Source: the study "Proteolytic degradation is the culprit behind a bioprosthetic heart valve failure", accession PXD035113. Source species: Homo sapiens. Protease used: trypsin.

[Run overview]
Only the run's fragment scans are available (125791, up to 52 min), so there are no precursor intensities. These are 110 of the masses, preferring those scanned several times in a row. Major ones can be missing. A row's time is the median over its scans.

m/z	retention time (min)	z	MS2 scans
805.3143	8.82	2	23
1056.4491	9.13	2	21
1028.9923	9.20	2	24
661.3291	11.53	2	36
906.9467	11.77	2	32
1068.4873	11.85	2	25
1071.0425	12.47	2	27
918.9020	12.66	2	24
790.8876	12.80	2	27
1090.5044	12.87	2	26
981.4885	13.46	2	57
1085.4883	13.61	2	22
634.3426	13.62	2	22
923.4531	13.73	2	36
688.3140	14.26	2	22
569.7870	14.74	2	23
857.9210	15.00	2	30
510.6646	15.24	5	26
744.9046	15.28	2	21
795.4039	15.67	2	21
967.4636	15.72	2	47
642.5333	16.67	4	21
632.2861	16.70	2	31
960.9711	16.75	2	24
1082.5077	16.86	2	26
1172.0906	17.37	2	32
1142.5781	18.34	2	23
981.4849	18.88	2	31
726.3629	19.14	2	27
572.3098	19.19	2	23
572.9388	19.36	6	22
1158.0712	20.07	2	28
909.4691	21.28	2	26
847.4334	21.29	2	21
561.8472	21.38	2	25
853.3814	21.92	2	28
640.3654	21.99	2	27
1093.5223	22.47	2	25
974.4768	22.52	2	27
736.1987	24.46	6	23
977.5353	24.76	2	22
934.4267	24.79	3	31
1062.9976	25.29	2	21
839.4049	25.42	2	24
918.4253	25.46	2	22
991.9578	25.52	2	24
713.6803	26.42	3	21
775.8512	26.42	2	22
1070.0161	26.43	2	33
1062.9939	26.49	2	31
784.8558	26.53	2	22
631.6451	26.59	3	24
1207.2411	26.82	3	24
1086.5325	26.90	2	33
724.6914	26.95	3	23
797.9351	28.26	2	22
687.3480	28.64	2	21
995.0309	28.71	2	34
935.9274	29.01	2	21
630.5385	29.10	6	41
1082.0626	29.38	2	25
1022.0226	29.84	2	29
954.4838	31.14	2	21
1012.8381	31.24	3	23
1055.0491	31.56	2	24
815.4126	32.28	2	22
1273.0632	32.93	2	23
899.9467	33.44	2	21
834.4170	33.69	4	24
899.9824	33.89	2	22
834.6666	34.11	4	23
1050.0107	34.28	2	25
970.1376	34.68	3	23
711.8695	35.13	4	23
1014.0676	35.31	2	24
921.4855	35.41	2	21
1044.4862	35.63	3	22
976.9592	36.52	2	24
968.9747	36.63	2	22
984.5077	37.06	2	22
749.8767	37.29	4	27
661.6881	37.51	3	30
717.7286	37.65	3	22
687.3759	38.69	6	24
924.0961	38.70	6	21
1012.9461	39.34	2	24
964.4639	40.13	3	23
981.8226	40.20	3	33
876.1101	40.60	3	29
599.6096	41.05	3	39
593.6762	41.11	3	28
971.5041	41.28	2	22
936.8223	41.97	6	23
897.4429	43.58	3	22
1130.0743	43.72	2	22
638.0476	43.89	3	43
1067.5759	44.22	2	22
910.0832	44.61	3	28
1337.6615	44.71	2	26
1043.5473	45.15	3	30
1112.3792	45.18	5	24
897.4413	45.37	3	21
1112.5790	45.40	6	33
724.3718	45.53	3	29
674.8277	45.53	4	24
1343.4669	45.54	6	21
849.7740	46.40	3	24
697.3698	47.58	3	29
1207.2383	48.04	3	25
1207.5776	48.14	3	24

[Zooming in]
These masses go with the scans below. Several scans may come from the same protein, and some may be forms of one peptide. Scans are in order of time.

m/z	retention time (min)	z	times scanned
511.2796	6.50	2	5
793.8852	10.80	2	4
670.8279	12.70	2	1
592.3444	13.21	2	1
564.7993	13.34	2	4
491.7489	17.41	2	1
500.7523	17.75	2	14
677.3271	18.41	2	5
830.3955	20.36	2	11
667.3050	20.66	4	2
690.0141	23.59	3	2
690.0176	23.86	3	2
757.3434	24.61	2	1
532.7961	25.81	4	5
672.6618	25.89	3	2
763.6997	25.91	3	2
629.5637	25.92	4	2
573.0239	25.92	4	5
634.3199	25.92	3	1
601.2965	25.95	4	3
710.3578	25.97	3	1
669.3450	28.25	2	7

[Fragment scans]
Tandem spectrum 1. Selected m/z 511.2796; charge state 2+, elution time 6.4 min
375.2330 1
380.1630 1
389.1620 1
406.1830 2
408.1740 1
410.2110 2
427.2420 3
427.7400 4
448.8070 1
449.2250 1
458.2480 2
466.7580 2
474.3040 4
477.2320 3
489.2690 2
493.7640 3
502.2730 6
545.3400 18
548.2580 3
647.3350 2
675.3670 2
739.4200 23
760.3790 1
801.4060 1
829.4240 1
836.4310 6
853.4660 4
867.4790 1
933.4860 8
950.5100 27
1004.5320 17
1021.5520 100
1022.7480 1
Suggested sequence: APNH[Carbamidomethyl]AVVTR, very likely, 90%
Peak annotations:
375.2330,y3
474.3040,y4
545.3400,y5
739.4200,y6
853.4660,y7
427.2420,y7²⁺
950.5100,y8
548.2580,b5
647.3350,b6
836.4310,y7-NH3
933.4860,y8-NH3
466.7580,y8-H2O²⁺
829.4240,b8-H2O
502.2730,prec-H2O²⁺
1021.5520,prec
406.1830,internal-PNH[Carbamidomethyl]

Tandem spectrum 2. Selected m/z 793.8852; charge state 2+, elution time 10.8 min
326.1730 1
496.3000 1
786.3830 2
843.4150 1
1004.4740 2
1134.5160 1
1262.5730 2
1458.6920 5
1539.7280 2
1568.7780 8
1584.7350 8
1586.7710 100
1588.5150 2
Suggested sequence: KPVEEYANC[Carbamidomethyl]HLAR, very likely, 90%
Peak annotations:
496.3000,y4
1004.4740,y8
1262.5730,y10
1458.6920,y12
1586.7710,prec

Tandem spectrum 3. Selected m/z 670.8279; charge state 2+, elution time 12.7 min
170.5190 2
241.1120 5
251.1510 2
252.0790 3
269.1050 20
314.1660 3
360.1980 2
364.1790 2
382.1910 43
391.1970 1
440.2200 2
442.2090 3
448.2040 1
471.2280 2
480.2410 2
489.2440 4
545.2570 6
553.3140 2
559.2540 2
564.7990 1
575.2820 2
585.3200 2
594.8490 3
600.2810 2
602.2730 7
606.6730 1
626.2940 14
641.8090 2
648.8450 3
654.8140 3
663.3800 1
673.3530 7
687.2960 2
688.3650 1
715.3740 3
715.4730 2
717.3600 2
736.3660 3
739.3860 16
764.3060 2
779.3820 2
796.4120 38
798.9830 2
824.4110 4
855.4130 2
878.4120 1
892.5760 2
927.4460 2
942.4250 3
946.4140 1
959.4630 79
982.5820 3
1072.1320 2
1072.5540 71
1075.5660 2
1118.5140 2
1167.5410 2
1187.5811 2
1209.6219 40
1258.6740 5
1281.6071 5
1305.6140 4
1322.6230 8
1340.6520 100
Suggested sequence: MHLYGLHEGQR, near certain, 99%
Peak annotations:
360.1980,y3
489.2440,y4
626.2940,y5
739.3860,y6
796.4120,y7
959.4630,y8
480.2410,y8²⁺
1072.5540,y9
1209.6219,y10
269.1050,b2
382.1910,b3
545.2570,b4
602.2730,b5
471.2280,y4-H2O
779.3820,y7-NH3
942.4250,y8-NH3
364.1790,b3-H2O
241.1120,a2
1340.6520,prec
251.1510,internal-HL

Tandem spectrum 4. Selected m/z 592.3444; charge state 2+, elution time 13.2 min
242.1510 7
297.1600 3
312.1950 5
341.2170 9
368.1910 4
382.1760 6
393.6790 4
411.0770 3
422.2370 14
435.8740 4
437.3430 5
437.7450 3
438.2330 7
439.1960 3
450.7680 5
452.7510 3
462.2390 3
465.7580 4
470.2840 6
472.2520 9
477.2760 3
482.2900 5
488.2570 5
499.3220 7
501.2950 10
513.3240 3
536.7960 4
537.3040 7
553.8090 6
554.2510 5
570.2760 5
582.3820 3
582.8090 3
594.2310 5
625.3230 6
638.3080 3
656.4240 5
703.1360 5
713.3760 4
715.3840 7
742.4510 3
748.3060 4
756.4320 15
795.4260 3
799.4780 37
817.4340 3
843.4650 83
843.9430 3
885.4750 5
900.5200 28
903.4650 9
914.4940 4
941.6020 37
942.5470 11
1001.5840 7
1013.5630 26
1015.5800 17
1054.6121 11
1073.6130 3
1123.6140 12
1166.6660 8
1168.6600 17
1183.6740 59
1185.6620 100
Suggested sequence: AVAVSGLDPARK, very likely, 90%
Peak annotations:
756.4320,y7
843.4650,y8
422.2370,y8²⁺
942.5470,y9
1013.5630,y10
242.1510,b3
341.2170,b4
713.3760,b8
1183.6740,prec

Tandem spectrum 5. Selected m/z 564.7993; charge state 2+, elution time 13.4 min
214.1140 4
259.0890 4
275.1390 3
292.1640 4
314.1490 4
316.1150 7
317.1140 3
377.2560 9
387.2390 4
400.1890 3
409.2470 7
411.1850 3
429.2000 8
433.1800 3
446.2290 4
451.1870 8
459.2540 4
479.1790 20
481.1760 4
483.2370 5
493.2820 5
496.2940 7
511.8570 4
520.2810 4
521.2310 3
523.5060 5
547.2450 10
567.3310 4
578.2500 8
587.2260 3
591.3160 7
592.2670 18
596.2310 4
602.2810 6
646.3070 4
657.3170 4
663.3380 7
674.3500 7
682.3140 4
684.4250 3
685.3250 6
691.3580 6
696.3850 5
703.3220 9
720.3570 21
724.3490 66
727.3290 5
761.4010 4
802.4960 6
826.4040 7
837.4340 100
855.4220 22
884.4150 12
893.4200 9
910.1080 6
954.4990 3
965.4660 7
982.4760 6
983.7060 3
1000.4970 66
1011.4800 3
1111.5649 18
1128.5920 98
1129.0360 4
Suggested sequence: KYLGEEYVK, near certain, 99%
Peak annotations:
409.2470,y3
724.3490,y6
837.4340,y7
1000.4970,y8
292.1640,b2
591.3160,b5
720.3570,b6
982.4760,b8
520.2810,y4-H2O
275.1390,b2-NH3
387.2390,b3-H2O
703.3220,b6-NH3
965.4660,b8-NH3
483.2370,b8-NH3²⁺
377.2560,a3
1128.5920,prec
316.1150,internal-GEE
429.2000,internal-LGEE
479.1790,internal-GEEY

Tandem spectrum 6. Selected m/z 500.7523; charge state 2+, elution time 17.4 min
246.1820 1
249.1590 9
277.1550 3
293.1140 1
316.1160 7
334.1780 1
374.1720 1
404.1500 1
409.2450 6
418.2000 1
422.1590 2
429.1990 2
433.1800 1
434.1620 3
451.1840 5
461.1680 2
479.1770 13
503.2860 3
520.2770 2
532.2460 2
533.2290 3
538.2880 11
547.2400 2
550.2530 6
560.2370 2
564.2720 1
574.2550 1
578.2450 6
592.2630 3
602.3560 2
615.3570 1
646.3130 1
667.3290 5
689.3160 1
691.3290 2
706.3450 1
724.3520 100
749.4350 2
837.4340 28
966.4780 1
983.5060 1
Against scan 5, this peptide measures about 128.09 Da lighter. Shared peaks include that scan's y3, y6 and y7. Moved by the same mass: scan 5's b6 to 592.2630 (b5 here).
Suggested sequence: YLGEEYVK, near certain, 99%
Peak annotations:
246.1820,y2
409.2450,y3
538.2880,y4
667.3290,y5
724.3520,y6
837.4340,y7
277.1550,b2
334.1780,b3
592.2630,b5
520.2770,y4-H2O
706.3450,y6-H2O
574.2550,b5-H2O
249.1590,a2
293.1140,internal-EY
316.1160,internal-GEE
422.1590,internal-EEY
429.1990,internal-LGEE
479.1770,internal-GEEY

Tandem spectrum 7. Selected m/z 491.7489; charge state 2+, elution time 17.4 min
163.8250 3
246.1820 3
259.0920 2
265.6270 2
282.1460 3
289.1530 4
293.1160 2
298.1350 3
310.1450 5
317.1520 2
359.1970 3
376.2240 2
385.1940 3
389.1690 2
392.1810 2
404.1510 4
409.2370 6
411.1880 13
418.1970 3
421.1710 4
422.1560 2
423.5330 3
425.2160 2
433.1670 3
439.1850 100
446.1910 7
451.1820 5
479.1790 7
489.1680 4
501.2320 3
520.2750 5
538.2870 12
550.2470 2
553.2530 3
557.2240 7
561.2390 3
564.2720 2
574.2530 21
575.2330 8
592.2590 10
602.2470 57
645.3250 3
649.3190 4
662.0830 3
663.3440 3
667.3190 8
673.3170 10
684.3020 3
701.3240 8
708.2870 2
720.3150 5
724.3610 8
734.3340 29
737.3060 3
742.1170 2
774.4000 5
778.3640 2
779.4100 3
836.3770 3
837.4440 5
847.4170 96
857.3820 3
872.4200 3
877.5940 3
Suggested sequence: no confident match

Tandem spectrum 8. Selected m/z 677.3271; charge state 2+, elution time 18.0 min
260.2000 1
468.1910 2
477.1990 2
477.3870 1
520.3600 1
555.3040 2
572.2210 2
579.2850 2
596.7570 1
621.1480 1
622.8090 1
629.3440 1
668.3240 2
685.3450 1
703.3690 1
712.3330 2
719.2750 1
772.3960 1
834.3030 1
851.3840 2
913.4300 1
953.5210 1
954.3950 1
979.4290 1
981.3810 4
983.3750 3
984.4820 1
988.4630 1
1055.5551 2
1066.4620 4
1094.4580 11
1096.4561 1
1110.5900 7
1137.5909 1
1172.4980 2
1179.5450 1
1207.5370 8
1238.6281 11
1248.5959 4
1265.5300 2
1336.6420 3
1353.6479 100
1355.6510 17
Suggested sequence: DEGTC[Carbamidomethyl]RDFILK, near certain, 99%
Peak annotations:
260.2000,y2
1238.6281,y10
719.2750,b6
834.3030,b7
981.3810,b8
1094.4580,b9
1207.5370,b10
1066.4620,a9
1179.5450,a10
668.3240,prec-H2O²⁺
1353.6479,prec

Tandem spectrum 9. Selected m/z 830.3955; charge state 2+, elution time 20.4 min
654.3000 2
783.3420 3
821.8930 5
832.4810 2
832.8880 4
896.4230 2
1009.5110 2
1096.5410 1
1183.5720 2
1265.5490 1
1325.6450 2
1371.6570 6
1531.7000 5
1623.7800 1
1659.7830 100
Suggested sequence: KC[Carbamidomethyl]STSSLLEAC[Carbamidomethyl]TFR, near certain, 99%
Peak annotations:
654.3000,y5
783.3420,y6
896.4230,y7
1009.5110,y8
1096.5410,y9
1183.5720,y10
1371.6570,y12
1659.7830,prec

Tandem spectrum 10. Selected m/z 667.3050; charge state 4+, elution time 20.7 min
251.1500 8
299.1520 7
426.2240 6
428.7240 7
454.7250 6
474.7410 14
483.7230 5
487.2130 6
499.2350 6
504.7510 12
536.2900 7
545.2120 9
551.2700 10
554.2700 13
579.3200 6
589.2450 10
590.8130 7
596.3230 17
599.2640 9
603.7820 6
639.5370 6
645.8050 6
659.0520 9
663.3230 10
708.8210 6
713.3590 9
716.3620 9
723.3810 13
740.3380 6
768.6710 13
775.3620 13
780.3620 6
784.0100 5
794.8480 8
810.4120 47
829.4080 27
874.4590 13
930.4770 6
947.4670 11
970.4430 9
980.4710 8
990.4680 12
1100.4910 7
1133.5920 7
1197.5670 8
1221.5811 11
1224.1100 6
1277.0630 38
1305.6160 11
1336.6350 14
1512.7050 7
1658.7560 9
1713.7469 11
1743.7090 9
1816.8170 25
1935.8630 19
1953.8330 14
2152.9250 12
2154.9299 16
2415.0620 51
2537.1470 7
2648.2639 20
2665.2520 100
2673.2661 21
Suggested sequence: LHLEGYHGTAGDSMSYHSGSVFSAR, very likely, 90%
Peak annotations:
579.3200,y5
723.3810,y7
810.4120,y8
947.4670,y9
1197.5670,y11
1816.8170,y18
1953.8330,y19
1277.0630,y24²⁺
251.1500,b2
713.3590,b6
504.7510,b9²⁺
1935.8630,y19-H2O
990.4680,b9-H2O

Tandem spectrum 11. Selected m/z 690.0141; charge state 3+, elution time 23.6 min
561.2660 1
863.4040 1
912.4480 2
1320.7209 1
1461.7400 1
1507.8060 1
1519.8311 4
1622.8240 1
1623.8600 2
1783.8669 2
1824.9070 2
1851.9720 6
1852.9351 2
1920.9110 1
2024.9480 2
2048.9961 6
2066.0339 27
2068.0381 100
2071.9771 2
Suggested sequence: SETKDLLFRD[Carbamidomethyl]DTVC[Carbamidomethyl]LAK, long shot, 15%; else SETKDLLFRDD[Carbamidomethyl]TVC[Carbamidomethyl]LAK, long shot, 15%; else SETKD[Carbamidomethyl]LLFRDDTVC[Carbamidomethyl]LAK, long shot, 5%; else something else, likely, 65%
Peak annotations for the leading candidate:
1507.8060,y12
1622.8240,y13
1851.9720,y15
2068.0381,prec

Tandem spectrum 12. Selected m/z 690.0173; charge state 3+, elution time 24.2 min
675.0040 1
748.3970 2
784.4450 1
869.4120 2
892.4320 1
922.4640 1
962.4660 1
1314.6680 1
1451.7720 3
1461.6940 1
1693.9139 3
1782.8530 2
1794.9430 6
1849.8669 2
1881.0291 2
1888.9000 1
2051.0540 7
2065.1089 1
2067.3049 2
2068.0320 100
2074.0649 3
Suggested sequence: [Carbamidomethyl]-SETKDLLFRDDTVC[Carbamidomethyl]LAK, long shot, 15%; else SE[Carbamidomethyl]TKDLLFRDDTVC[Carbamidomethyl]LAK, long shot, 5%; else something else, likely, 80%
Peak annotations for the leading candidate:
1693.9139,y14
1794.9430,y15
869.4120,b14²⁺
1461.6940,b12-NH3
2068.0320,prec

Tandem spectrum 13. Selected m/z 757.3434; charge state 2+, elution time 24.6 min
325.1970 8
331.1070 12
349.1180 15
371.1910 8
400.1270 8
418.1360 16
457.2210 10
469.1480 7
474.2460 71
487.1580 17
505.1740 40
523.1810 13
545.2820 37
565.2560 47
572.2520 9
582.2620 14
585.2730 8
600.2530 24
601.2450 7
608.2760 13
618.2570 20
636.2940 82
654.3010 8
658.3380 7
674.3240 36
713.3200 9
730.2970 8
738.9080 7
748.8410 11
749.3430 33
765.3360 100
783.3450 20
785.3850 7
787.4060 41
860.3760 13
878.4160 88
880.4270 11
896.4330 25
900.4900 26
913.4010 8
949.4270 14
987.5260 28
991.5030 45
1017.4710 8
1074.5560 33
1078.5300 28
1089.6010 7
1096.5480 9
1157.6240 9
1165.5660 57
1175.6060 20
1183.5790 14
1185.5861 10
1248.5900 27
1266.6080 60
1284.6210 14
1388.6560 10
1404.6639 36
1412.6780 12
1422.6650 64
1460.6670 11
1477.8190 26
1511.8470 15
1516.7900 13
Suggested sequence: C[Carbamidomethyl]STSSLLEAC[Carbamidomethyl]T[Dehydrated]FR, very likely, 85%; else something else, long shot, 15%
Peak annotations:
565.2560,y4
636.2940,y5
765.3360,y6
878.4160,y7
991.5030,y8
1078.5300,y9
1165.5660,y10
1266.6080,y11
349.1180,b3
523.1810,b5
749.3430,b7
949.4270,b9
1248.5900,y11-H2O
331.1070,b3-H2O
418.1360,b4-H2O
505.1740,b5-H2O
618.2570,b6-H2O
860.3760,b8-H2O

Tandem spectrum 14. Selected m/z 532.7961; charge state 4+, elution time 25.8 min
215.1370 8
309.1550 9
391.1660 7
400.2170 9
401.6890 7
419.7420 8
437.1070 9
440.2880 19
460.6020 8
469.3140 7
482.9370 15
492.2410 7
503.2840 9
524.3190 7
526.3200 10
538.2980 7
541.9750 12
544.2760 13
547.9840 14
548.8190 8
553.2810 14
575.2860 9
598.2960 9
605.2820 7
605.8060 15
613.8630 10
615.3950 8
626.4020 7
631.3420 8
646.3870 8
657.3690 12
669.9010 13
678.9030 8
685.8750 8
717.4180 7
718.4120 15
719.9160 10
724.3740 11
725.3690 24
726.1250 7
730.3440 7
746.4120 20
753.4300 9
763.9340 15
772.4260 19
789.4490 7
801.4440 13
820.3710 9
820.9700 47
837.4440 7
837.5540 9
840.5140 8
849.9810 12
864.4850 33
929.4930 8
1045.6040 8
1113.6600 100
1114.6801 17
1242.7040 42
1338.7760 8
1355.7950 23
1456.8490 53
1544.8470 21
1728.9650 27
Suggested sequence: FGVPSPSTLEPHPRPLLQR, near certain, 99%
Peak annotations:
626.4020,y5
440.2880,y7²⁺
1113.6600,y9
1242.7040,y10
1355.7950,y11
1456.8490,y12
820.9700,y14²⁺
864.4850,y15²⁺
548.8190,y9-NH3²⁺
1338.7760,y11-NH3
719.9160,y12-H2O²⁺
763.9340,y13-NH3²⁺

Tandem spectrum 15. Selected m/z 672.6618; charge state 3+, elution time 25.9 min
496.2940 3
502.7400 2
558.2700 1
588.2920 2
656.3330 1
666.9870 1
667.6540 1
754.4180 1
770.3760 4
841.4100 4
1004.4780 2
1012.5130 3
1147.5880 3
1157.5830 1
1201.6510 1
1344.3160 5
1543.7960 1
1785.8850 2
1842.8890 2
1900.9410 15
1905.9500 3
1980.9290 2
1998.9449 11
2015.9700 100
Suggested sequence: DGTRKPVEEYANC[Carbamidomethyl]HLAR, very likely, 90%
Peak annotations:
496.2940,y4
656.3330,y5
770.3760,y6
841.4100,y7
1004.4780,y8
502.7400,y8²⁺
1900.9410,y16
754.4180,b7
1012.5130,b9
588.2920,b10²⁺
666.9870,prec-NH3³⁺
2015.9700,prec

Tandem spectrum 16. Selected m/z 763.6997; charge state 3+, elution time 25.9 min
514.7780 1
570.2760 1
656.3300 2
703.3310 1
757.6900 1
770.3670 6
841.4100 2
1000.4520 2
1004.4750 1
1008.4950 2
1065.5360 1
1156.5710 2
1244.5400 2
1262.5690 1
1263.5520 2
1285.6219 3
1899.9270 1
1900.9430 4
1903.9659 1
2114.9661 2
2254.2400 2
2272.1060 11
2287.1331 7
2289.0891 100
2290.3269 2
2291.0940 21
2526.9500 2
Compared with scan 15, this peptide measures about 273.11 Da heavier. Shared peaks include that scan's y5, y6, y7, y8 and y16. Moved by the same mass: that scan's b9 to 1285.6219 (b11 here).
Suggested sequence: C[Carbamidomethyl]LDGTRKPVEEYANC[Carbamidomethyl]HLAR, near certain, 99%
Peak annotations:
656.3300,y5
770.3670,y6
841.4100,y7
1004.4750,y8
1262.5690,y10
1900.9430,y16
1008.4950,y17²⁺
703.3310,b6
1156.5710,b10
1285.6219,b11
2114.9661,b18
1244.5400,y10-H2O
570.2760,b10-NH3²⁺
757.6900,prec-H2O³⁺
2289.0891,prec

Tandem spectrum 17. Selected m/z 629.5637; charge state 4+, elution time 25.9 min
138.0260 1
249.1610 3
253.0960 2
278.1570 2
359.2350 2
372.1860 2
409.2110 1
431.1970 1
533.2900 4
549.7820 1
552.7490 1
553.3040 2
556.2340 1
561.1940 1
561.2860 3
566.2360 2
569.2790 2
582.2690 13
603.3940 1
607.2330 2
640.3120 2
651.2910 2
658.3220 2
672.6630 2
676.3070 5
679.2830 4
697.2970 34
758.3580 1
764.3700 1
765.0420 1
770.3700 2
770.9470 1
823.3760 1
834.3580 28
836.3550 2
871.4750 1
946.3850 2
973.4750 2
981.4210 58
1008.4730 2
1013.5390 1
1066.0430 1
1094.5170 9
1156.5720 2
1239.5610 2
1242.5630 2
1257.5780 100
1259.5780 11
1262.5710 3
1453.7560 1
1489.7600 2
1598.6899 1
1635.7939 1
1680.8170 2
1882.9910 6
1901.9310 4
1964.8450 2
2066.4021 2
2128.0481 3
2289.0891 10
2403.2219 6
Suggested sequence: no reliable match

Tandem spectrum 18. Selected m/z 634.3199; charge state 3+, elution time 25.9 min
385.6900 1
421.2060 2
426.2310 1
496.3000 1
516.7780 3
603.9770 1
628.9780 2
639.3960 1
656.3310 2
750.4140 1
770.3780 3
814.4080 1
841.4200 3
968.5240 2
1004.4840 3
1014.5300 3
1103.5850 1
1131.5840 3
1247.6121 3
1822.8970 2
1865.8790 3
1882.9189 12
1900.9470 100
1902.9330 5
Compared with scan 15, the neutral mass is about 115.03 Da lighter. Shared peaks include scan 15's y4, y5, y6, y7 and y8. Moved by the same mass: that scan's b7 to 639.3960 (b6 here).
Suggested sequence: GTRKPVEEYANC[Carbamidomethyl]HLAR, very likely, 90%
Peak annotations:
496.3000,y4
656.3310,y5
770.3780,y6
385.6900,y6²⁺
841.4200,y7
421.2060,y7²⁺
1004.4840,y8
639.3960,b6
1131.5840,b10
750.4140,b7-H2O
1103.5850,a10
1900.9470,prec

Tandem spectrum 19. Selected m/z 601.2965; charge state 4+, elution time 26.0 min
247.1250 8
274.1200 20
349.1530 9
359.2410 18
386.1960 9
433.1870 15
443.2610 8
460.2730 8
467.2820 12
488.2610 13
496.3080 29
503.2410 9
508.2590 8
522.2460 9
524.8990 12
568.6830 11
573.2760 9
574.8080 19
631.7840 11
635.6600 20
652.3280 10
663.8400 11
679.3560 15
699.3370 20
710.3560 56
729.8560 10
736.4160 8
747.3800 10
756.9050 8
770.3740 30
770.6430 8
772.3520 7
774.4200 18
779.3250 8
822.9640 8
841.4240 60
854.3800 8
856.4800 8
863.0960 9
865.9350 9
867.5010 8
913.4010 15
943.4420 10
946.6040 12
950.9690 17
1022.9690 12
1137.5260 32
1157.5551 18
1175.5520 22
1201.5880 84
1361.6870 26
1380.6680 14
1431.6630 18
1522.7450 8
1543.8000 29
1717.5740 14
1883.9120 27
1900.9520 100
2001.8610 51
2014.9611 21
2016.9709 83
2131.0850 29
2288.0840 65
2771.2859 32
Relative to scan 16, this peptide measures about 113.08 Da heavier. Recurring here: that scan's y6, y7 and y16.
Suggested sequence: LC[Carbamidomethyl]LDGTRKPVEEYANC[Carbamidomethyl]HLAR, very likely, 90%
Peak annotations:
359.2410,y3
496.3080,y4
770.3740,y6
841.4240,y7
631.7840,y10²⁺
729.8560,y12²⁺
1900.9520,y16
950.9690,y16²⁺
710.3560,y18³⁺
274.1200,b2
1883.9120,y16-NH3
1380.6680,b12-H2O
1201.5880,prec²⁺
349.1530,internal-YAN

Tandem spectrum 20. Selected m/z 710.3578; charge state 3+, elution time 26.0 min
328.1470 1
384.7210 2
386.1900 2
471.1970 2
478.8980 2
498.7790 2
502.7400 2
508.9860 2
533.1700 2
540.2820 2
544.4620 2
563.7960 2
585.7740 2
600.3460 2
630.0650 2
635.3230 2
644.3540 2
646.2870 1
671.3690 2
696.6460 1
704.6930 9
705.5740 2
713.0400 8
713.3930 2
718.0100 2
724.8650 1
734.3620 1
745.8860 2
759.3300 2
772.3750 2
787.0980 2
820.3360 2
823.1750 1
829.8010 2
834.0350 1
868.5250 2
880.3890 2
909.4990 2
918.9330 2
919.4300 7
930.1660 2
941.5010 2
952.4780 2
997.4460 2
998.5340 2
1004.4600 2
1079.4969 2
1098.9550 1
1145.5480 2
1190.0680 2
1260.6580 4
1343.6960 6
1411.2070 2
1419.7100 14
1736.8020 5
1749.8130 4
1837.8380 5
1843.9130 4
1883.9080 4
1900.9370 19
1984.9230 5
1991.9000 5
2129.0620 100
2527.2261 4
Relative to scan 15, the neutral mass is about 113.09 Da heavier. The peaks in common include that scan's y8, y8²⁺ and y16.
Suggested sequence: LDGTRKPVEEYANC[Carbamidomethyl]HLAR, likely, 65%; else something else, long shot, 35%
Peak annotations:
1004.4600,y8
502.7400,y8²⁺
1843.9130,y15
1900.9370,y16
384.7210,b7²⁺
498.7790,b9²⁺
1883.9080,b16
2129.0620,prec

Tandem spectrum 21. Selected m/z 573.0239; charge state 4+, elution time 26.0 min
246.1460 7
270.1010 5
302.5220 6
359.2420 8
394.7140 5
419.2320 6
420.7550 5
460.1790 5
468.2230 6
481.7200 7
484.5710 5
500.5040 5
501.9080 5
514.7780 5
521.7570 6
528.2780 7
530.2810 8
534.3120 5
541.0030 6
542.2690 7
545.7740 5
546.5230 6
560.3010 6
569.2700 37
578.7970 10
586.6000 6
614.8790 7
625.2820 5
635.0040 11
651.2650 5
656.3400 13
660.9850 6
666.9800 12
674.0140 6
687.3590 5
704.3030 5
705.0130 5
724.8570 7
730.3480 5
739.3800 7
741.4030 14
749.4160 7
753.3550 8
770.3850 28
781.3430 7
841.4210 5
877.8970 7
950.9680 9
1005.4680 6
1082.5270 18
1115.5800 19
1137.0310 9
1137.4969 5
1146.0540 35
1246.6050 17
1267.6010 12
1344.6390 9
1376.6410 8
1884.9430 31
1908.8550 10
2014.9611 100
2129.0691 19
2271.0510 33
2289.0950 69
The same neutral mass as scan 16, in a different charge state and at about the same time. Recurring here: that scan's y5, y6 and y7.
Suggested sequence: C[Carbamidomethyl]LDGTRKPVEEYANC[Carbamidomethyl]HLAR, very likely, 90%
Peak annotations:
359.2420,y3
656.3400,y5
770.3850,y6
841.4210,y7
950.9680,y16²⁺
2129.0691,y18
578.7970,b10²⁺
724.8570,b12²⁺
753.3550,y6-NH3
1344.6390,y11-NH3
1267.6010,b11-H2O

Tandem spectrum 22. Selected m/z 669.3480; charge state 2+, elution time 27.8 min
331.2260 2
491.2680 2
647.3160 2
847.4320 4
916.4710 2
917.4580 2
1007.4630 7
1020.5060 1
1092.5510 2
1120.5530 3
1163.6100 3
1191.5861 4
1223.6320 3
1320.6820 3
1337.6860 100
Suggested sequence: LFRDDTVC[Carbamidomethyl]LAK, near certain, 99%
Peak annotations:
491.2680,y4
647.3160,b5
847.4320,b7
1007.4630,b8
1120.5530,b9
1191.5861,b10
1092.5510,a9
1337.6860,prec

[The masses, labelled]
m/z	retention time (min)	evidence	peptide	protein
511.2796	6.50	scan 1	APNH[Carbamidomethyl]AVVTR	TF
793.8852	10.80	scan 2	KPVEEYANC[Carbamidomethyl]HLAR	TF
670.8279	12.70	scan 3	MHLYGLHEGQR	TNXB
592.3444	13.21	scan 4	AVAVSGLDPARK	TNXB
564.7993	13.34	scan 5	KYLGEEYVK	TF
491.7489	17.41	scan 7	unassigned	-
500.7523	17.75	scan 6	YLGEEYVK	TF
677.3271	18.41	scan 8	DEGTC[Carbamidomethyl]RDFILK	COL6A3
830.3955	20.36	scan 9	KC[Carbamidomethyl]STSSLLEAC[Carbamidomethyl]TFR	TF
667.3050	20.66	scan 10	LHLEGYHGTAGDSMSYHSGSVFSAR	TNXB
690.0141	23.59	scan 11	SETKDLLFRD[Carbamidomethyl]DTVC[Carbamidomethyl]LAK (only a guess)	TF, if the peptide is right
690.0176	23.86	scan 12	[Carbamidomethyl]-SETKDLLFRDDTVC[Carbamidomethyl]LAK (only a guess)	TF, if the peptide is right
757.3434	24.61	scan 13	C[Carbamidomethyl]STSSLLEAC[Carbamidomethyl]T[Dehydrated]FR	TF
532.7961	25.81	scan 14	FGVPSPSTLEPHPRPLLQR	TNXB (or a close relative)
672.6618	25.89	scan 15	DGTRKPVEEYANC[Carbamidomethyl]HLAR	TF
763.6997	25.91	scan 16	C[Carbamidomethyl]LDGTRKPVEEYANC[Carbamidomethyl]HLAR	TF
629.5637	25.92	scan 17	unassigned	-
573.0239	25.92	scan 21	C[Carbamidomethyl]LDGTRKPVEEYANC[Carbamidomethyl]HLAR	TF
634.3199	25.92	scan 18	GTRKPVEEYANC[Carbamidomethyl]HLAR	TF
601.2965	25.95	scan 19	LC[Carbamidomethyl]LDGTRKPVEEYANC[Carbamidomethyl]HLAR	TF
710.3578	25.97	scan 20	LDGTRKPVEEYANC[Carbamidomethyl]HLAR (uncertain)	TF, if the peptide is right
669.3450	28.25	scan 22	LFRDDTVC[Carbamidomethyl]LAK	TF

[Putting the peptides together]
- Scans 1, 2, 5, 6, 9, 13, 15, 16, 18, 19, 21 and 22: 11 peptides of Serotransferrin (TF, P02787). These scans cover residues 581-609, 649-659, 668-676 and 683-696 of its 698 residues. Scans 11, 12 and 20 may belong here too.
- Scans 3, 4, 10 and 14: 4 peptides of Tenascin-X (TNXB, P22105). These scans cover residues 1438-1448, 3314-3325, 3689-3707 and 4147-4171 of its 4244 residues. 1 of the peptides could also come from a close relative.